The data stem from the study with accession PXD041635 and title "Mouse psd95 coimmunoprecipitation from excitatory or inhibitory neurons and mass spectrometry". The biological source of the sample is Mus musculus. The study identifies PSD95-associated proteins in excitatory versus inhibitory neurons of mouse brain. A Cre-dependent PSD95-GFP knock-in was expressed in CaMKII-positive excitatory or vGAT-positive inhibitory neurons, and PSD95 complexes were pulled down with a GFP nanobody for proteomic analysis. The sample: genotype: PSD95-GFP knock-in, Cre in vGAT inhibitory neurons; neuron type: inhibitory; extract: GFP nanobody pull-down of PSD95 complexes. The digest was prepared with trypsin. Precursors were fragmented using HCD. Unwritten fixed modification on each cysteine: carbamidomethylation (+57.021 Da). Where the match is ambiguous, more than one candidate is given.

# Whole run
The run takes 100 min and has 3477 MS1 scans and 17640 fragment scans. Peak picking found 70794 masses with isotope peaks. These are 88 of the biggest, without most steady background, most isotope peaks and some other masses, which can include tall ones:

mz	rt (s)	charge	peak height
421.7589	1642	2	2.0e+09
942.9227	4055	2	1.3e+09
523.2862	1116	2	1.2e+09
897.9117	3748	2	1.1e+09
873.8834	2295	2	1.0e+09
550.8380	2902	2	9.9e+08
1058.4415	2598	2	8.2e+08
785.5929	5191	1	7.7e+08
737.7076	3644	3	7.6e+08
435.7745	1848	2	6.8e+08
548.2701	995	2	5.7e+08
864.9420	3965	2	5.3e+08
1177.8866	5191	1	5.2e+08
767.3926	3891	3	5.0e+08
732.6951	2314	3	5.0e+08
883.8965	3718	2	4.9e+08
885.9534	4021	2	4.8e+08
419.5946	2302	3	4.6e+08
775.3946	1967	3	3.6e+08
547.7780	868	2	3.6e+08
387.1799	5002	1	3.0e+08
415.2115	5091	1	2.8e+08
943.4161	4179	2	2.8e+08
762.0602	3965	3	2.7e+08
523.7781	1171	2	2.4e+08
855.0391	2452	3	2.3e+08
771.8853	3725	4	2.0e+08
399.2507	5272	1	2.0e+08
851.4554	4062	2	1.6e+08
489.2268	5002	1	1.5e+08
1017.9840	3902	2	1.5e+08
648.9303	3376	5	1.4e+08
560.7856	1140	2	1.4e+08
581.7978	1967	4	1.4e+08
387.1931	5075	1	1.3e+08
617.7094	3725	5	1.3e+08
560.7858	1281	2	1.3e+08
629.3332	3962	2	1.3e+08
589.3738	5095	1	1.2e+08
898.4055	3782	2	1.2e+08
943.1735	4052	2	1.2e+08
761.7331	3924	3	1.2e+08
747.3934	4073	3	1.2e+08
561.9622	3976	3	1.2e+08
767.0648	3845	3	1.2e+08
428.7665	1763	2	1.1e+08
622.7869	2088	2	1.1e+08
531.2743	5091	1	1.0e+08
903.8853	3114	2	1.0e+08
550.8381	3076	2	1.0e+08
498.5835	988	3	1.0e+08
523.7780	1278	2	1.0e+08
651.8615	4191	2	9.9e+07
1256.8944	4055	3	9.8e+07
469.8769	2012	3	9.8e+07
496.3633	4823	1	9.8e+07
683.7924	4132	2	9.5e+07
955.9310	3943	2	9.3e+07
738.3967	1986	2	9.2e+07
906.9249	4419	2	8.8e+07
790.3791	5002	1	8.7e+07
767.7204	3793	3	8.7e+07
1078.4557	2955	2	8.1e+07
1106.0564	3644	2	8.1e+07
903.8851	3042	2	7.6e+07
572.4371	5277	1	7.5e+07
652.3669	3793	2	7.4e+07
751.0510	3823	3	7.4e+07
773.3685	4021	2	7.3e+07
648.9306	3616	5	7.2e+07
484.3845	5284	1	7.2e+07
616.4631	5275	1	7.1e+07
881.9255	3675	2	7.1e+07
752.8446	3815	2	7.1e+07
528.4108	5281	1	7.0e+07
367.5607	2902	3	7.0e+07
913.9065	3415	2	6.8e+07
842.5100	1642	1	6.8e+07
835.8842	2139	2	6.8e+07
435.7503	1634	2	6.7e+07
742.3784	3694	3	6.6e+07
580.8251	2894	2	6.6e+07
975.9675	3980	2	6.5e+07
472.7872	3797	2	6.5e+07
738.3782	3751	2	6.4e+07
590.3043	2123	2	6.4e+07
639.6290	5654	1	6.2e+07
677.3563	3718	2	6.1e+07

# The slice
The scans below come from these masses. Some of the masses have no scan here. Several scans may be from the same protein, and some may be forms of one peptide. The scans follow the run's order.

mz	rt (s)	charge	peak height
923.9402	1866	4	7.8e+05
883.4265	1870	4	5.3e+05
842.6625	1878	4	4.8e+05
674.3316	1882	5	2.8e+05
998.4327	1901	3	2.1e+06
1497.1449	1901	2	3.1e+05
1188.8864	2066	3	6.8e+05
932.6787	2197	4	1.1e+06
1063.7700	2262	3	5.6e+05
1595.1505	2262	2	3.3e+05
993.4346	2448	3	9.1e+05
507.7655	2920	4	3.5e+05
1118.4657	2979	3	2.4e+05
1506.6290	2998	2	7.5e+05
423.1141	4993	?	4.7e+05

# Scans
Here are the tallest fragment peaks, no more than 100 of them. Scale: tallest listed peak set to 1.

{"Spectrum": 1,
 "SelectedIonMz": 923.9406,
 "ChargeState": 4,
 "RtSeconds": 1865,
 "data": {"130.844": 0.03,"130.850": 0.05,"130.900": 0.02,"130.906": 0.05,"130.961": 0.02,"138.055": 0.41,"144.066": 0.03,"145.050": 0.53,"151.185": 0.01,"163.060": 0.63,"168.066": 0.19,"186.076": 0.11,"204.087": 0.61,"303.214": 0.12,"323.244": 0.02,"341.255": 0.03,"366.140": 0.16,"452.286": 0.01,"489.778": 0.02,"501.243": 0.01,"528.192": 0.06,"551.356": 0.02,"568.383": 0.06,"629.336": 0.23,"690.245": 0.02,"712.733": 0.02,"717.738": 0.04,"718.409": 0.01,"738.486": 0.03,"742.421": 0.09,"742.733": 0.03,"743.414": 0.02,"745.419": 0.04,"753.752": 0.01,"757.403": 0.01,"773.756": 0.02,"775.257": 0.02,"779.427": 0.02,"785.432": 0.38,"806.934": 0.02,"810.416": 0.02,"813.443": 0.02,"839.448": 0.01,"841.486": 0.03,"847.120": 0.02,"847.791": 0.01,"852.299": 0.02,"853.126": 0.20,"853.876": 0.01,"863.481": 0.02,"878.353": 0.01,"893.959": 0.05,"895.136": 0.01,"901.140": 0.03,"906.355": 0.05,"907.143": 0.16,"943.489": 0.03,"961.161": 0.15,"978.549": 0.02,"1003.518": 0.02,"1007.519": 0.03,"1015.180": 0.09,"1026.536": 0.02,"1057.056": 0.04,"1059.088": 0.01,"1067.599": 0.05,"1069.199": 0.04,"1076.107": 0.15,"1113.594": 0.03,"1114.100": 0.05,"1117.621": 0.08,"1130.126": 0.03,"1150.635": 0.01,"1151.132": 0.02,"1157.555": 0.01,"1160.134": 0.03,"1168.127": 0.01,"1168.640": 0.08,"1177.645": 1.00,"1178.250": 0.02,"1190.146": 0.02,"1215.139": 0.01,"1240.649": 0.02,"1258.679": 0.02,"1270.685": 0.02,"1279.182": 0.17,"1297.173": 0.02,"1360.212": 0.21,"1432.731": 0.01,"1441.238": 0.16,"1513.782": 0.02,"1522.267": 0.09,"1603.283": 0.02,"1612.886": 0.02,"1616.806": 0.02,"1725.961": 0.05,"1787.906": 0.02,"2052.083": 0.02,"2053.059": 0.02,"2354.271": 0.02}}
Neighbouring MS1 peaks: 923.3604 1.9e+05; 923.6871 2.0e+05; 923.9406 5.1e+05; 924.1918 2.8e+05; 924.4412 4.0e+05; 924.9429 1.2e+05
Fragment assignments: y2 (303.214); y5 (629.336); y6 (742.421); y7 (841.486); y8 (978.549); y8++ (489.778); b3 (341.255); b5 (568.383); b7 (738.486); b3-H2O (323.244); b4-NH3 (452.286); b5-NH3 (551.356); HexNAc fragment oxonium (138.055); HexNAc fragment oxonium (144.066); HexNAc-2H2O oxonium (168.066); HexNAc-H2O oxonium (186.076); HexNAc oxonium (204.087); HexHexNAc oxonium (366.140); Hex2HexNAc oxonium (528.192); Y0+++ (717.738); Y1+++ (785.432); Y2+++ (853.126); Y3+++ (907.143); Y4+++ (961.161); Y5+++ (1015.180); Y0++ (1076.107); Y1++ (1177.645); Y2++ (1279.182); Y3++ (1360.212); Y4++ (1441.238); Y5++ (1522.267); Y1 (2354.271)
Top hit: KLVQVGIYN[Glycan:HexNAc2Hex7]GTHVIPNDRK with an M+1 precursor, probability 0.90

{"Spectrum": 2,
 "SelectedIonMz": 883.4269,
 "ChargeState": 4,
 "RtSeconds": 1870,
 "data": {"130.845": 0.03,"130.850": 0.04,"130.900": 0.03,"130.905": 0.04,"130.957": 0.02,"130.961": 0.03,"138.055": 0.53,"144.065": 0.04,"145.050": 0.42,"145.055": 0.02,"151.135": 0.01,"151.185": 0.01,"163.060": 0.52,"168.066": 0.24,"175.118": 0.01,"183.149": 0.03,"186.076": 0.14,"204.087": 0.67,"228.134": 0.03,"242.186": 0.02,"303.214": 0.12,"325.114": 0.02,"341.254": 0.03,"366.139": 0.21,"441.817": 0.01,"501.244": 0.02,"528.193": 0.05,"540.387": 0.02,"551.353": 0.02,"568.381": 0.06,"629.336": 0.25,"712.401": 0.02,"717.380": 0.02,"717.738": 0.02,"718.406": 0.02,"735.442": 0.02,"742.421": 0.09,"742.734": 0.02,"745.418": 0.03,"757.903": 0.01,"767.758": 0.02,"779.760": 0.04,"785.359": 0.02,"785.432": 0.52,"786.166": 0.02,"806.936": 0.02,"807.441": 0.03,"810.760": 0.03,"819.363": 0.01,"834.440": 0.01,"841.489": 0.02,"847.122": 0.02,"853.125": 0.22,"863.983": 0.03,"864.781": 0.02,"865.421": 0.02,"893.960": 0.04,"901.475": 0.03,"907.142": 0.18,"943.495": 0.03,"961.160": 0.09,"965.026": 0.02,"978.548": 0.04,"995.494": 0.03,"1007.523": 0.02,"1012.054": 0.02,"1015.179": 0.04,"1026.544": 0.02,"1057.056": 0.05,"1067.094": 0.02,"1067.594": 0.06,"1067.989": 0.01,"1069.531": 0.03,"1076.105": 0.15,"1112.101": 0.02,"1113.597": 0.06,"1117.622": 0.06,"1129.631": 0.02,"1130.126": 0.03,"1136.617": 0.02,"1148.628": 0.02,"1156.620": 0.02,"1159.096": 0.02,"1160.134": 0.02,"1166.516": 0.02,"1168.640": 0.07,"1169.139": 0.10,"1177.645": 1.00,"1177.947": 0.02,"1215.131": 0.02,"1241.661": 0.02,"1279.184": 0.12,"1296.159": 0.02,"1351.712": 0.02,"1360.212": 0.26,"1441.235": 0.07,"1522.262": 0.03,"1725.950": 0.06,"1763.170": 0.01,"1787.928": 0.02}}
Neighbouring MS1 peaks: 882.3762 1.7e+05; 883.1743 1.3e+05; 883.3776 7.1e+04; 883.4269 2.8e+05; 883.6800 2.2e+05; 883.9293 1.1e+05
Fragment assignments: y2 (303.214); y5 (629.336); y6 (742.421); y7 (841.489); y8 (978.548); y10 (1136.617); y18++ (1012.054); b2 (242.186); b3 (341.254); b5 (568.381); b5-NH3 (551.353); a5 (540.387); HexNAc fragment oxonium (138.055); HexNAc fragment oxonium (144.065); HexNAc-2H2O oxonium (168.066); HexNAc-H2O oxonium (186.076); HexNAc oxonium (204.087); HexHexNAc oxonium (366.139); Hex2HexNAc oxonium (528.193); Y0+++ (717.738); Y1+++ (785.432); Y2+++ (853.125); Y3+++ (907.142); Y4+++ (961.160); Y5+++ (1015.179); Y0++ (1076.105); Y1++ (1177.645); Y2++ (1279.184); Y3++ (1360.212); Y4++ (1441.235); Y5++ (1522.262); internal-VQ (228.134)
Top hit: KLVQVGIYN[Glycan:HexNAc2Hex6]GTHVIPNDRK with an M+1 precursor, probability 0.90

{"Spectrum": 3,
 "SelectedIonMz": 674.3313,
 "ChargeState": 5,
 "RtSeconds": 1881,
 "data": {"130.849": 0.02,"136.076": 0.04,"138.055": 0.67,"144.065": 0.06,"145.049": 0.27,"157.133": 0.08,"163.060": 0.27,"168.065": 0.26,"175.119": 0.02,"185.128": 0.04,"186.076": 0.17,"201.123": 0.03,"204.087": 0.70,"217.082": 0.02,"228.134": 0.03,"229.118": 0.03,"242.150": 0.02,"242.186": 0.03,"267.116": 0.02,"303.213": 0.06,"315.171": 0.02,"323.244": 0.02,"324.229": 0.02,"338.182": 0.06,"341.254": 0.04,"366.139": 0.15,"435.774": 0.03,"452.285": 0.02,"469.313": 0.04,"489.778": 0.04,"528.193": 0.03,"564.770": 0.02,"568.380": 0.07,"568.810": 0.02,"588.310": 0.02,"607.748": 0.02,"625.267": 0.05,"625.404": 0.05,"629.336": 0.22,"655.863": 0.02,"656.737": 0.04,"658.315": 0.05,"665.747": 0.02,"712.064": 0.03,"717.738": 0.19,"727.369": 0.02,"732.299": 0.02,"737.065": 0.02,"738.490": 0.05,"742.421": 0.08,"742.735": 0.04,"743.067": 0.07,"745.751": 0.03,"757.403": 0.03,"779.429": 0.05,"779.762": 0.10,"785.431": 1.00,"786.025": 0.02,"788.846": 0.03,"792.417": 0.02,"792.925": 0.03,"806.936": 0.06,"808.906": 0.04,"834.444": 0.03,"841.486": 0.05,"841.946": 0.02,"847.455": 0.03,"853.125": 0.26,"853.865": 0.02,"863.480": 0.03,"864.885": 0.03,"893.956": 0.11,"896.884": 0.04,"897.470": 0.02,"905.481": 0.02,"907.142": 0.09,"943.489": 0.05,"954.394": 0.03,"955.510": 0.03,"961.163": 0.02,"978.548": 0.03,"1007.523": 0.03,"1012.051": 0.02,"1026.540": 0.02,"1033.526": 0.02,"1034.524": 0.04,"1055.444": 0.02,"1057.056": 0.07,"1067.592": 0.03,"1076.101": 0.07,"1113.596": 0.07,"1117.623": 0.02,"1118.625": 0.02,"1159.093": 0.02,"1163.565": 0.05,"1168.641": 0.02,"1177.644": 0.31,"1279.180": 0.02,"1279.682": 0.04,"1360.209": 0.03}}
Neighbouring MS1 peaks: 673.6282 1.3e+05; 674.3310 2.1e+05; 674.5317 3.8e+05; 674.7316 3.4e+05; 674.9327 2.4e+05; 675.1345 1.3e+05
Fragment assignments: y2 (303.213); y5 (629.336); y5++ (315.171); y6 (742.421); y7 (841.486); y8 (978.548); y8++ (489.778); y10++ (568.810); y14++ (792.417); y15++ (841.946); y17++ (955.510); y18++ (1012.051); b2 (242.186); b3 (341.254); b4 (469.313); b5 (568.380); b6 (625.404); b7 (738.490); b12++ (655.863); y16-NH3++ (897.470); b3-H2O (323.244); b3-NH3 (324.229); b4-NH3 (452.285); HexNAc fragment oxonium (138.055); HexNAc fragment oxonium (144.065); HexNAc-2H2O oxonium (168.065); HexNAc-H2O oxonium (186.076); HexNAc oxonium (204.087); HexHexNAc oxonium (366.139); Hex2HexNAc oxonium (528.193); Y0+++ (717.738); Y1+++ (785.431); Y2+++ (853.125); Y3+++ (907.142); Y4+++ (961.163); Y0++ (1076.101); Y1++ (1177.644); Y2++ (1279.180); Y3++ (1360.209); internal-VQ (228.134); internal-THV (338.182); imm(Y) (136.076); y14++ isotope (792.925); Y2++ isotope (1279.682)
Top hit: KLVQVGIYN[Glycan:HexNAc2Hex5]GTHVIPNDRK, probability 0.90

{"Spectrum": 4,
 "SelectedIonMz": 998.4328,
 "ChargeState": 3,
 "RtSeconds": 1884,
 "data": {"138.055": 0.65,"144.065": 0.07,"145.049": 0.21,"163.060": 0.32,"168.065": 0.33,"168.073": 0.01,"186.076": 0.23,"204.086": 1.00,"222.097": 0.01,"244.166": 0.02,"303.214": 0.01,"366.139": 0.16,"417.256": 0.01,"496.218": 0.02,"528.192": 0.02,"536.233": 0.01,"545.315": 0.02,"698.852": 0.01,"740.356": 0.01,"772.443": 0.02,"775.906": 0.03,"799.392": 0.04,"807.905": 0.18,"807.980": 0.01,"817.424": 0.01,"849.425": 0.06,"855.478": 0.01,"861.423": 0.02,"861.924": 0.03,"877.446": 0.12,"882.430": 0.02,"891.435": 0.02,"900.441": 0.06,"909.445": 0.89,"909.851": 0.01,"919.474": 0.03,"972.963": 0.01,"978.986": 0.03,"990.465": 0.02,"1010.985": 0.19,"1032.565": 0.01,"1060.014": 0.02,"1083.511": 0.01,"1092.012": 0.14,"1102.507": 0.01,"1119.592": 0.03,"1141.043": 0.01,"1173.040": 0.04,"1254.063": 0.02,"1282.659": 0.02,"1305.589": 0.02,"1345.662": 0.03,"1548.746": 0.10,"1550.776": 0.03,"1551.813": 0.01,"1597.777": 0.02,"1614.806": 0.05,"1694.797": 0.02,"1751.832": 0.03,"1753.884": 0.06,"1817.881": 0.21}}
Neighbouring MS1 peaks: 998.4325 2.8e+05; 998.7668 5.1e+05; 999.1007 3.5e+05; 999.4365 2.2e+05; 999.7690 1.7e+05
Fragment assignments: y2 (303.214); y3 (417.256); y4 (545.315); y6 (772.443); y7 (919.474); y8 (1032.565); y9 (1119.592); y10 (1282.659); y11++ (698.852); b4 (496.218); y7-CH4SO (855.478); HexNAc fragment oxonium (138.055); HexNAc fragment oxonium (144.065); HexNAc-2H2O oxonium (168.065); HexNAc-H2O oxonium (186.076); HexNAc oxonium (204.086); HexHexNAc oxonium (366.139); Hex2HexNAc oxonium (528.192); Y0++ (807.905); Y1++ (909.445); Y2++ (1010.985); Y3++ (1092.012); Y4++ (1173.040); Y5++ (1254.063); Y0 (1614.806); Y1 (1817.881)
Top hit: FAN[Glycan:HexNAc2Hex6]YSIM[Oxidation]NLQNRK, probability 0.90

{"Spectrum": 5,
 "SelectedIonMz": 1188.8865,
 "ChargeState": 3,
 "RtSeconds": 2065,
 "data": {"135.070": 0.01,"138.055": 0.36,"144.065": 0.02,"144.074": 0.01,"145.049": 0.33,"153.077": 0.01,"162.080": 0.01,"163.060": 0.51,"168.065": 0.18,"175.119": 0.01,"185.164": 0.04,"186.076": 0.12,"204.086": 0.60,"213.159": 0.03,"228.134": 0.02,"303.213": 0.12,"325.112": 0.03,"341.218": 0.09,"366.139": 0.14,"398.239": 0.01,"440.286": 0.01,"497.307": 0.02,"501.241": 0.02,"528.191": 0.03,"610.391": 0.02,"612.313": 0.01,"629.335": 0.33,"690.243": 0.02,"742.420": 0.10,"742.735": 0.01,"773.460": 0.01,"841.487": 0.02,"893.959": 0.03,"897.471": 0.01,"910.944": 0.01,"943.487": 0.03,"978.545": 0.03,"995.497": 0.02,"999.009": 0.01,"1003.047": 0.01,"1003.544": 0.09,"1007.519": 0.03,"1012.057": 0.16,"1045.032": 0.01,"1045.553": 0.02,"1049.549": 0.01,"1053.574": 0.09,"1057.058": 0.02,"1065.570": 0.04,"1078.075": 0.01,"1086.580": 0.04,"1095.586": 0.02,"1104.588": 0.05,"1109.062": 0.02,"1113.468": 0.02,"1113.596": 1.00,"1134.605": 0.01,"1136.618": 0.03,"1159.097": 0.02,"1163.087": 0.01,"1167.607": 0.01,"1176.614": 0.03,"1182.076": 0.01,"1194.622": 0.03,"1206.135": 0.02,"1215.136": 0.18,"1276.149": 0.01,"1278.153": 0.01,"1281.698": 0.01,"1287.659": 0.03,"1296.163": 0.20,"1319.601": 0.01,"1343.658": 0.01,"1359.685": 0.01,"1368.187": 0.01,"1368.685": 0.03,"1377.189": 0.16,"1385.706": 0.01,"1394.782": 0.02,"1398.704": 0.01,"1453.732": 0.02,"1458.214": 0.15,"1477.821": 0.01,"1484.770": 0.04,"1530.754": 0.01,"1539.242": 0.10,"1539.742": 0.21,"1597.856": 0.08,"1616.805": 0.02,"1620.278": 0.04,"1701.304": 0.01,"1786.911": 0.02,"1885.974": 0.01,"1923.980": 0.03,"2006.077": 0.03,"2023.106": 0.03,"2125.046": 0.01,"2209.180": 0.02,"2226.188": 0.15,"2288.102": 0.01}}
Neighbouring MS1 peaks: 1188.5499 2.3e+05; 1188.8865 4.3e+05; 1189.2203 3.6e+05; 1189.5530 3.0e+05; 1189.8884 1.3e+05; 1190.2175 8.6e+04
Fragment assignments: y2 (303.213); y5 (629.335); y6 (742.420); y7 (841.487); y8 (978.545); y10 (1136.618); b2 (213.159); b3 (341.218); b4 (440.286); b5 (497.307); b6 (610.391); b7 (773.460); b12 (1281.698); b13 (1394.782); y5-NH3 (612.313); y16-NH3++ (897.471); a2 (185.164); HexNAc fragment oxonium (138.055); HexNAc fragment oxonium (144.065); HexNAc-2H2O oxonium (168.065); HexNAc-H2O oxonium (186.076); HexNAc oxonium (204.086); HexHexNAc oxonium (366.139); Hex2HexNAc oxonium (528.191); Y1+++ (742.735); Y0++ (1012.057); Y1++ (1113.596); Y2++ (1215.136); Y3++ (1296.163); Y4++ (1377.189); Y5++ (1458.214); Y0 (2023.106); Y1 (2226.188); internal-VQ (228.134); internal-QVGI (398.239)
Top hit: LVQVGIYN[Glycan:HexNAc2Hex7]GTHVIPNDRK with an M+1 precursor, probability 0.90

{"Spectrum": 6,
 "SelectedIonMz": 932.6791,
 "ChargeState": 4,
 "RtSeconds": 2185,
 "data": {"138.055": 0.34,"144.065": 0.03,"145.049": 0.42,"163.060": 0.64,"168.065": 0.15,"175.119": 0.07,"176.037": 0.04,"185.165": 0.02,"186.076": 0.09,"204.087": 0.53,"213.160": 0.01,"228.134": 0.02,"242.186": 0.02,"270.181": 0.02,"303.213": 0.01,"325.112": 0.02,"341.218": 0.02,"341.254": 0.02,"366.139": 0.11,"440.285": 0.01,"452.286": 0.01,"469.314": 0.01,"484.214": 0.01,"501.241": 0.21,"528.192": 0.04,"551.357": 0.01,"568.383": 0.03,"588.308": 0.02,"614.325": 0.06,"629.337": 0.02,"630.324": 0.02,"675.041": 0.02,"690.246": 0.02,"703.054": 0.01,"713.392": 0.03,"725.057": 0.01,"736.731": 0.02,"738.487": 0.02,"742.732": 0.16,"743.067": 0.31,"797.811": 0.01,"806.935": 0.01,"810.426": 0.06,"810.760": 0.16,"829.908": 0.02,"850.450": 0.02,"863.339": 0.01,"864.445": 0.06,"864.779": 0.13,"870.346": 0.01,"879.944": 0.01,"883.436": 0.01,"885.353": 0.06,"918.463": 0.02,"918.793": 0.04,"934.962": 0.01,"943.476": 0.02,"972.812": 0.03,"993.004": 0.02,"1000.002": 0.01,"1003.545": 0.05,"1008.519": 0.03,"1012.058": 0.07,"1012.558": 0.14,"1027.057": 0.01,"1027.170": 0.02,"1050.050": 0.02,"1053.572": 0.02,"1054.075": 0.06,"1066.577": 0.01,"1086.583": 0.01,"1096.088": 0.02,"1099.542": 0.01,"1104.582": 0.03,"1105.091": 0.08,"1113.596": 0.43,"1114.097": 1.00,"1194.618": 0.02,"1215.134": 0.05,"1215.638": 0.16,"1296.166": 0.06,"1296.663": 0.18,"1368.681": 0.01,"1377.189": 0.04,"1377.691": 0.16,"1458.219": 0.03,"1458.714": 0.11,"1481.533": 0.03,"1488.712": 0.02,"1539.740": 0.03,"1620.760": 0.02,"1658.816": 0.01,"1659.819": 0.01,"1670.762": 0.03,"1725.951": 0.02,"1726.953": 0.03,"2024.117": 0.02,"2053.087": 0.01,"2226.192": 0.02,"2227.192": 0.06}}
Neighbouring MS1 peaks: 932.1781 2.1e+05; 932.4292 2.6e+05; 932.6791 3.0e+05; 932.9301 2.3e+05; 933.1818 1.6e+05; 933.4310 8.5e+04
Fragment assignments: y1 (175.119); y4 (501.241); y5 (614.325); y6 (713.392); y7 (850.450); y9 (1008.519); b2 (242.186); b3 (341.254); b4 (469.314); b5 (568.383); b7 (738.487); y4-NH3 (484.214); b4-NH3 (452.286); b5-NH3 (551.357); HexNAc fragment oxonium (138.055); HexNAc fragment oxonium (144.065); HexNAc-2H2O oxonium (168.065); HexNAc-H2O oxonium (186.076); HexNAc oxonium (204.087); HexHexNAc oxonium (366.139); Hex2HexNAc oxonium (528.192); Y0+++ (675.041); Y1+++ (742.732); Y2+++ (810.426); Y3+++ (864.445); Y4+++ (918.463); Y0++ (1012.058); Y1++ (1113.596); Y2++ (1215.134); Y3++ (1296.166); Y4++ (1377.189); Y5++ (1458.219); Y1 (2226.192); internal-VGI (270.181); internal-LVQ (341.218); internal-LVQV (440.285); Y1+++ isotope (743.067); Y2+++ isotope (810.760); Y3+++ isotope (864.779); Y4+++ isotope (918.793); Y0++ isotope (1012.558); Y1++ isotope (1114.097); Y2++ isotope (1215.638); Y3++ isotope (1296.663); Y4++ isotope (1377.691); Y5++ isotope (1458.714); Y1 isotope (2227.192)
Top hit: KLVQVGIYN[Glycan:HexNAc2Hex8]GTHVIPNDR with an M+2 precursor, probability 0.90

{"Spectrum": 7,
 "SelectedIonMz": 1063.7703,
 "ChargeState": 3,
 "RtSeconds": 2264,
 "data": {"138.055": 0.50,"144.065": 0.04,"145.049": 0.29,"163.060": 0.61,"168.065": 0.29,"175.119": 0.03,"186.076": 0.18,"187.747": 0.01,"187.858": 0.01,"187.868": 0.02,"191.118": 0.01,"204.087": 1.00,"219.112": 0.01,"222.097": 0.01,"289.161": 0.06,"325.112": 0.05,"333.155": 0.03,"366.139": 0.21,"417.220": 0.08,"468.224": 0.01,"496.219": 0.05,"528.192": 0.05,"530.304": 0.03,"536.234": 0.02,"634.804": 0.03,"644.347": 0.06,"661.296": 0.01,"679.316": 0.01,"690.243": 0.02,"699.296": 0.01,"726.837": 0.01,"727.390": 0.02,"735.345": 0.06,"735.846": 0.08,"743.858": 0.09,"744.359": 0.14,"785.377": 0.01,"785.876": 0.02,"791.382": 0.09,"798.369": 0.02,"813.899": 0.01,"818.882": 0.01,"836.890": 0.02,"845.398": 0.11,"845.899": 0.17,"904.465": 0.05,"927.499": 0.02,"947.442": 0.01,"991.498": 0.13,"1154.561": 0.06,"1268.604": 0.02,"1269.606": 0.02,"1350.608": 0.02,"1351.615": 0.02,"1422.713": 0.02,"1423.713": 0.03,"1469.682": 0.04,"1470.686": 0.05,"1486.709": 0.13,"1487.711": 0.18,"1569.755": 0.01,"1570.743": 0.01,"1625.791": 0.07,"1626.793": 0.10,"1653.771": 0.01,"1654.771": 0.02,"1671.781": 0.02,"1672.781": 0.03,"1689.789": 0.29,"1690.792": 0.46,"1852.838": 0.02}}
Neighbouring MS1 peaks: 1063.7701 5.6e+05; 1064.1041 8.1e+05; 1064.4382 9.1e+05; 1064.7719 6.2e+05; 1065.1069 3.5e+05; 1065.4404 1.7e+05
Fragment assignments: y1 (175.119); y2 (289.161); y3 (417.220); y4 (530.304); y5 (644.347); y6 (791.382); y7 (904.465); y8 (991.498); y9 (1154.561); y10 (1268.604); y10++ (634.804); b2 (219.112); b3 (333.155); b4 (496.219); y8-CH4SO (927.499); a2 (191.118); a4 (468.224); HexNAc fragment oxonium (138.055); HexNAc fragment oxonium (144.065); HexNAc-2H2O oxonium (168.065); HexNAc-H2O oxonium (186.076); HexNAc oxonium (204.087); HexHexNAc oxonium (366.139); Hex2HexNAc oxonium (528.192); Y0++ (743.858); Y1++ (845.398); Y0 (1486.709); Y1 (1689.789); Y0++ isotope (744.359); Y1++ isotope (845.899); y10 isotope (1269.606); Y0 isotope (1487.711); Y1 isotope (1690.792)
Top hit: FAN[Glycan:HexNAc2Hex8]YSIM[Oxidation]NLQNR, probability 0.90

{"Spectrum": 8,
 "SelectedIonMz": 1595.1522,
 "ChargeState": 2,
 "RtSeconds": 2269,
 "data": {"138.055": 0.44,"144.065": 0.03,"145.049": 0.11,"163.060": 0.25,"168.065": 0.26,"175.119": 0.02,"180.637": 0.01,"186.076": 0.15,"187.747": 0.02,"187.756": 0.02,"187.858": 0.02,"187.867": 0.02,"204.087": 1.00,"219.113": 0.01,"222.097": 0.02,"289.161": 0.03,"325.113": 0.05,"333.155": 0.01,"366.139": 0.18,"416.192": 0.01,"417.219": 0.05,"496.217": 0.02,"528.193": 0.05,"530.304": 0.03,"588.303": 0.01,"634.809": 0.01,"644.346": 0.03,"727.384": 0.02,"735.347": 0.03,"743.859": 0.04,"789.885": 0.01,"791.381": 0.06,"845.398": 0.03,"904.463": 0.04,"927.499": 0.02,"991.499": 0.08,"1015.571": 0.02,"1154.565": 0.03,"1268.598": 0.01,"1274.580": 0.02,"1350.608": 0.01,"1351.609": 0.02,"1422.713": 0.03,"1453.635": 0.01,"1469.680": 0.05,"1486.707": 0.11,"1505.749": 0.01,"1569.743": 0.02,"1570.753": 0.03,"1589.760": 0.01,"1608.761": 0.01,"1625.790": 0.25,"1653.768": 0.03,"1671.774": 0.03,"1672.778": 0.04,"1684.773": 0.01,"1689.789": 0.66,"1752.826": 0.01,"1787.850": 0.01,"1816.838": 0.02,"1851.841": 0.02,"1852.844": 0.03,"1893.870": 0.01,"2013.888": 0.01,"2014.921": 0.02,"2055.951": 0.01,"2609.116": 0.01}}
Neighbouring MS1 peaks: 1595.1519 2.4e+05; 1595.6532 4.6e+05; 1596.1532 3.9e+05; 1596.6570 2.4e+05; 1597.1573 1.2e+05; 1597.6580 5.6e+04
Fragment assignments: y1 (175.119); y2 (289.161); y3 (417.219); y4 (530.304); y5 (644.346); y6 (791.381); y7 (904.463); y8 (991.499); y9 (1154.565); y10 (1268.598); y10++ (634.809); b2 (219.113); b3 (333.155); b4 (496.217); y6-CH4SO (727.384); y8-CH4SO (927.499); HexNAc fragment oxonium (138.055); HexNAc fragment oxonium (144.065); HexNAc-2H2O oxonium (168.065); HexNAc-H2O oxonium (186.076); HexNAc oxonium (204.087); HexHexNAc oxonium (366.139); Hex2HexNAc oxonium (528.193); Y0++ (743.859); Y1++ (845.398); Y0 (1486.707); Y1 (1689.789)
Top hit: FAN[Glycan:HexNAc2Hex8]YSIM[Oxidation]NLQNR, probability 0.90

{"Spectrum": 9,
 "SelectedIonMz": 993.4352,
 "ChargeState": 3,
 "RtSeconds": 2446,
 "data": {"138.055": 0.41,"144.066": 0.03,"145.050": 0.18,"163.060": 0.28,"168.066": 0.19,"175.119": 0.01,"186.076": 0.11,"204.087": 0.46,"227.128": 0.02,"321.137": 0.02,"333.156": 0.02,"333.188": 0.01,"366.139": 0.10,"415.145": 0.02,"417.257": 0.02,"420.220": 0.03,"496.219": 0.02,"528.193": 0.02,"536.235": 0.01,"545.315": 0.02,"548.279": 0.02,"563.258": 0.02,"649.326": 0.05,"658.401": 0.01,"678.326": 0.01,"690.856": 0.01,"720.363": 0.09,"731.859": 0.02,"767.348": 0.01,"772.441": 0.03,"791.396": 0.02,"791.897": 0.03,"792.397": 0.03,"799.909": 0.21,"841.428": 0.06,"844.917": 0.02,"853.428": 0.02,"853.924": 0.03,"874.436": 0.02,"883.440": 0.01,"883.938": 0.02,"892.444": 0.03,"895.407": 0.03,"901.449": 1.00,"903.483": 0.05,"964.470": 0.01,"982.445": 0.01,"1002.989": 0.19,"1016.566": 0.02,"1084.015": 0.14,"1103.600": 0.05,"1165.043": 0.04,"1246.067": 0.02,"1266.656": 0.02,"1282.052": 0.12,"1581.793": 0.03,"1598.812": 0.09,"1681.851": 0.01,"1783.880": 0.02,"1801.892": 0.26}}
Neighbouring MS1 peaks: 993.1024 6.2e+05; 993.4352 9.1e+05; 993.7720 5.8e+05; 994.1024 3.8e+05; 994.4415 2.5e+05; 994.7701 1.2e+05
Fragment assignments: y3 (417.257); y4 (545.315); y5 (658.401); y6 (772.441); y7 (903.483); y8 (1016.566); y9 (1103.600); y10 (1266.656); y11++ (690.856); b3 (333.156); b4 (496.219); b6-H2O (678.326); HexNAc fragment oxonium (138.055); HexNAc fragment oxonium (144.066); HexNAc-2H2O oxonium (168.066); HexNAc-H2O oxonium (186.076); HexNAc oxonium (204.087); HexHexNAc oxonium (366.139); Hex2HexNAc oxonium (528.193); Y0++ (799.909); Y1++ (901.449); Y2++ (1002.989); Y3++ (1084.015); Y4++ (1165.043); Y5++ (1246.067); Y0 (1598.812); Y1 (1801.892)
Top hit: FAN[Glycan:HexNAc2Hex6]YSIMNLQNRK with an M+1 precursor, probability 0.90

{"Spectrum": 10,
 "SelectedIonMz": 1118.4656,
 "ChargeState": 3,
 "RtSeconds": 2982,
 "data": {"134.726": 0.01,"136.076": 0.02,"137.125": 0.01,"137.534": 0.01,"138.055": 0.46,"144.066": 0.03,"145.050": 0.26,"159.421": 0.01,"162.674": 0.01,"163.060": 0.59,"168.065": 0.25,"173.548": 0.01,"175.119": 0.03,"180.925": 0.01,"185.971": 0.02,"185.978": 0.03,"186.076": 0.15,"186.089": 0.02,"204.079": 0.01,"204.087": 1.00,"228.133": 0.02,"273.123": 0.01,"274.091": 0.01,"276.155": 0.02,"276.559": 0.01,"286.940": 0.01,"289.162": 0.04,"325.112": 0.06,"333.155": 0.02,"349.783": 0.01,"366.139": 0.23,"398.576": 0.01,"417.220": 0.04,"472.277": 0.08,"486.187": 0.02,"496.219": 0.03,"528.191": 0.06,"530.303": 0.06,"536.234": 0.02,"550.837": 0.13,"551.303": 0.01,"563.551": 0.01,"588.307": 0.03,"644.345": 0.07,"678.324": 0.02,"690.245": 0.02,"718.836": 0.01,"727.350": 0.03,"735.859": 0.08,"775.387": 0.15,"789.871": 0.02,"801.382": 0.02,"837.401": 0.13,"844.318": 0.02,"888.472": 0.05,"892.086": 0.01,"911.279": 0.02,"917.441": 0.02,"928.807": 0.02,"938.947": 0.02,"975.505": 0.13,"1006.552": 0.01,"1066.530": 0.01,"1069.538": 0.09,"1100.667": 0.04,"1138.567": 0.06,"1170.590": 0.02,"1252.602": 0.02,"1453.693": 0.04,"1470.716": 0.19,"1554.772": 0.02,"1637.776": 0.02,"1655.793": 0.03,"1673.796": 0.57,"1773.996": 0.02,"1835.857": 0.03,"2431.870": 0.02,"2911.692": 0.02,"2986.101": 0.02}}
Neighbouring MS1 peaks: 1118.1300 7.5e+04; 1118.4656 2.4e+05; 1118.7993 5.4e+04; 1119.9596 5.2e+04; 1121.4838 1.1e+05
Fragment assignments: y1 (175.119); y2 (289.162); y3 (417.220); y4 (530.303); y5 (644.345); y6 (775.387); y7 (888.472); y8 (975.505); y9 (1138.567); y10 (1252.602); b3 (333.155); b4 (496.219); b6-H2O (678.324); HexNAc fragment oxonium (138.055); HexNAc fragment oxonium (144.066); HexNAc-2H2O oxonium (168.065); HexNAc-H2O oxonium (186.076); HexNAc oxonium (204.087); NeuAc-H2O oxonium (274.091); HexHexNAc oxonium (366.139); Hex2HexNAc oxonium (528.191); Y0++ (735.859); Y1++ (837.401); Y2++ (938.947); Y0 (1470.716); Y1 (1673.796); internal-AN (186.089); internal-NL (228.133); imm(Y) (136.076)
Top hit: FANYSIMNLQNR plus an N-glycan near 1882 Da; its composition is open, taking the precursor as the M+1 isotope peak, probability 0.90

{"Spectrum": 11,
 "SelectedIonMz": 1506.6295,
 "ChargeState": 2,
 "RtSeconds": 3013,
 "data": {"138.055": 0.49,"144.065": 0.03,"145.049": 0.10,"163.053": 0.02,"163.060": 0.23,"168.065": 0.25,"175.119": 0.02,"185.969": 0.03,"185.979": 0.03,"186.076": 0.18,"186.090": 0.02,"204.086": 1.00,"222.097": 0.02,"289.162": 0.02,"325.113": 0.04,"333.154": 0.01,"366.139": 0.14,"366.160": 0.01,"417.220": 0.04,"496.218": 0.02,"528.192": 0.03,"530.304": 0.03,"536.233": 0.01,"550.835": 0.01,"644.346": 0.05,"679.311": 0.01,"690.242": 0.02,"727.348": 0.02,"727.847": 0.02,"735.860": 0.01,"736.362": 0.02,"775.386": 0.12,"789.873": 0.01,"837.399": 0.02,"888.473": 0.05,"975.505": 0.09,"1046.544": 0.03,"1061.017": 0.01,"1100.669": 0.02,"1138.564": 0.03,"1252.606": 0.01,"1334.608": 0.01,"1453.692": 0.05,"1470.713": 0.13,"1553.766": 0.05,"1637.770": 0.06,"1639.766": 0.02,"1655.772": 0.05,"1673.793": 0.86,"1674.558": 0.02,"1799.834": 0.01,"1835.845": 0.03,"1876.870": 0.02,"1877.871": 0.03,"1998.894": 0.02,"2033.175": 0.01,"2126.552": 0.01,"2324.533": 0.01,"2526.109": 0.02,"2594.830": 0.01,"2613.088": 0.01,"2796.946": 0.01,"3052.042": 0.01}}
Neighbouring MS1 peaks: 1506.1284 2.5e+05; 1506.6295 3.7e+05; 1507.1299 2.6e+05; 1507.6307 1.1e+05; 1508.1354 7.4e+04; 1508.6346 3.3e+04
Fragment assignments: y1 (175.119); y2 (289.162); y3 (417.220); y4 (530.304); y5 (644.346); y6 (775.386); y7 (888.473); y8 (975.505); y9 (1138.564); y10 (1252.606); b3 (333.154); b4 (496.218); b6-NH3 (679.311); HexNAc fragment oxonium (138.055); HexNAc fragment oxonium (144.065); HexNAc-2H2O oxonium (168.065); HexNAc-H2O oxonium (186.076); HexNAc oxonium (204.086); HexHexNAc oxonium (366.139); Hex2HexNAc oxonium (528.192); Y0++ (735.860); Y1++ (837.399); Y0 (1470.713); Y1 (1673.793); Y2 (1876.870); Y0++ isotope (736.362); Y2 isotope (1877.871)
Top hit: FAN[Glycan:HexNAc2Hex7]YSIMNLQNR with an M+1 precursor, probability 0.90

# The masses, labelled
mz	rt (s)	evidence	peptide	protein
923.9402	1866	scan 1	KLVQVGIYN[Glycan:HexNAc2Hex7]GTHVIPNDRK with an M+1 precursor	Grin1
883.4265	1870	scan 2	KLVQVGIYN[Glycan:HexNAc2Hex6]GTHVIPNDRK with an M+1 precursor	Grin1
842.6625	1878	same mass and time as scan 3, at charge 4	KLVQVGIYN[Glycan:HexNAc2Hex5]GTHVIPNDRK	Grin1
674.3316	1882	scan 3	KLVQVGIYN[Glycan:HexNAc2Hex5]GTHVIPNDRK	Grin1
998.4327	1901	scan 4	FAN[Glycan:HexNAc2Hex6]YSIM[Oxidation]NLQNRK	Grin1
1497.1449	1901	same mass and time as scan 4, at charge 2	FAN[Glycan:HexNAc2Hex6]YSIM[Oxidation]NLQNRK	Grin1
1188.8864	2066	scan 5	LVQVGIYN[Glycan:HexNAc2Hex7]GTHVIPNDRK with an M+1 precursor	Grin1
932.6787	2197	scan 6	KLVQVGIYN[Glycan:HexNAc2Hex8]GTHVIPNDR with an M+2 precursor	Grin1
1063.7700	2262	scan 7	FAN[Glycan:HexNAc2Hex8]YSIM[Oxidation]NLQNR	Grin1
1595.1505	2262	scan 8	FAN[Glycan:HexNAc2Hex8]YSIM[Oxidation]NLQNR	Grin1
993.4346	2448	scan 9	FAN[Glycan:HexNAc2Hex6]YSIMNLQNRK with an M+1 precursor	Grin1
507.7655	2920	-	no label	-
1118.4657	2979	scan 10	FANYSIMNLQNR carrying about 1882 Da of N-glycan of unsettled composition, taking the precursor as the M+1 isotope peak	Grin1
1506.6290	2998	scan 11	FAN[Glycan:HexNAc2Hex7]YSIMNLQNR with an M+1 precursor	Grin1
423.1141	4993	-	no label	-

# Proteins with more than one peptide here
- Scans 1, 2, 3, 4, 5, 6, 7, 8, 9, 10 and 11: 5 peptides of Glutamate receptor ionotropic, NMDA 1 (Grin1, P35438). These scans cover residues 348-378 of its 938 residues.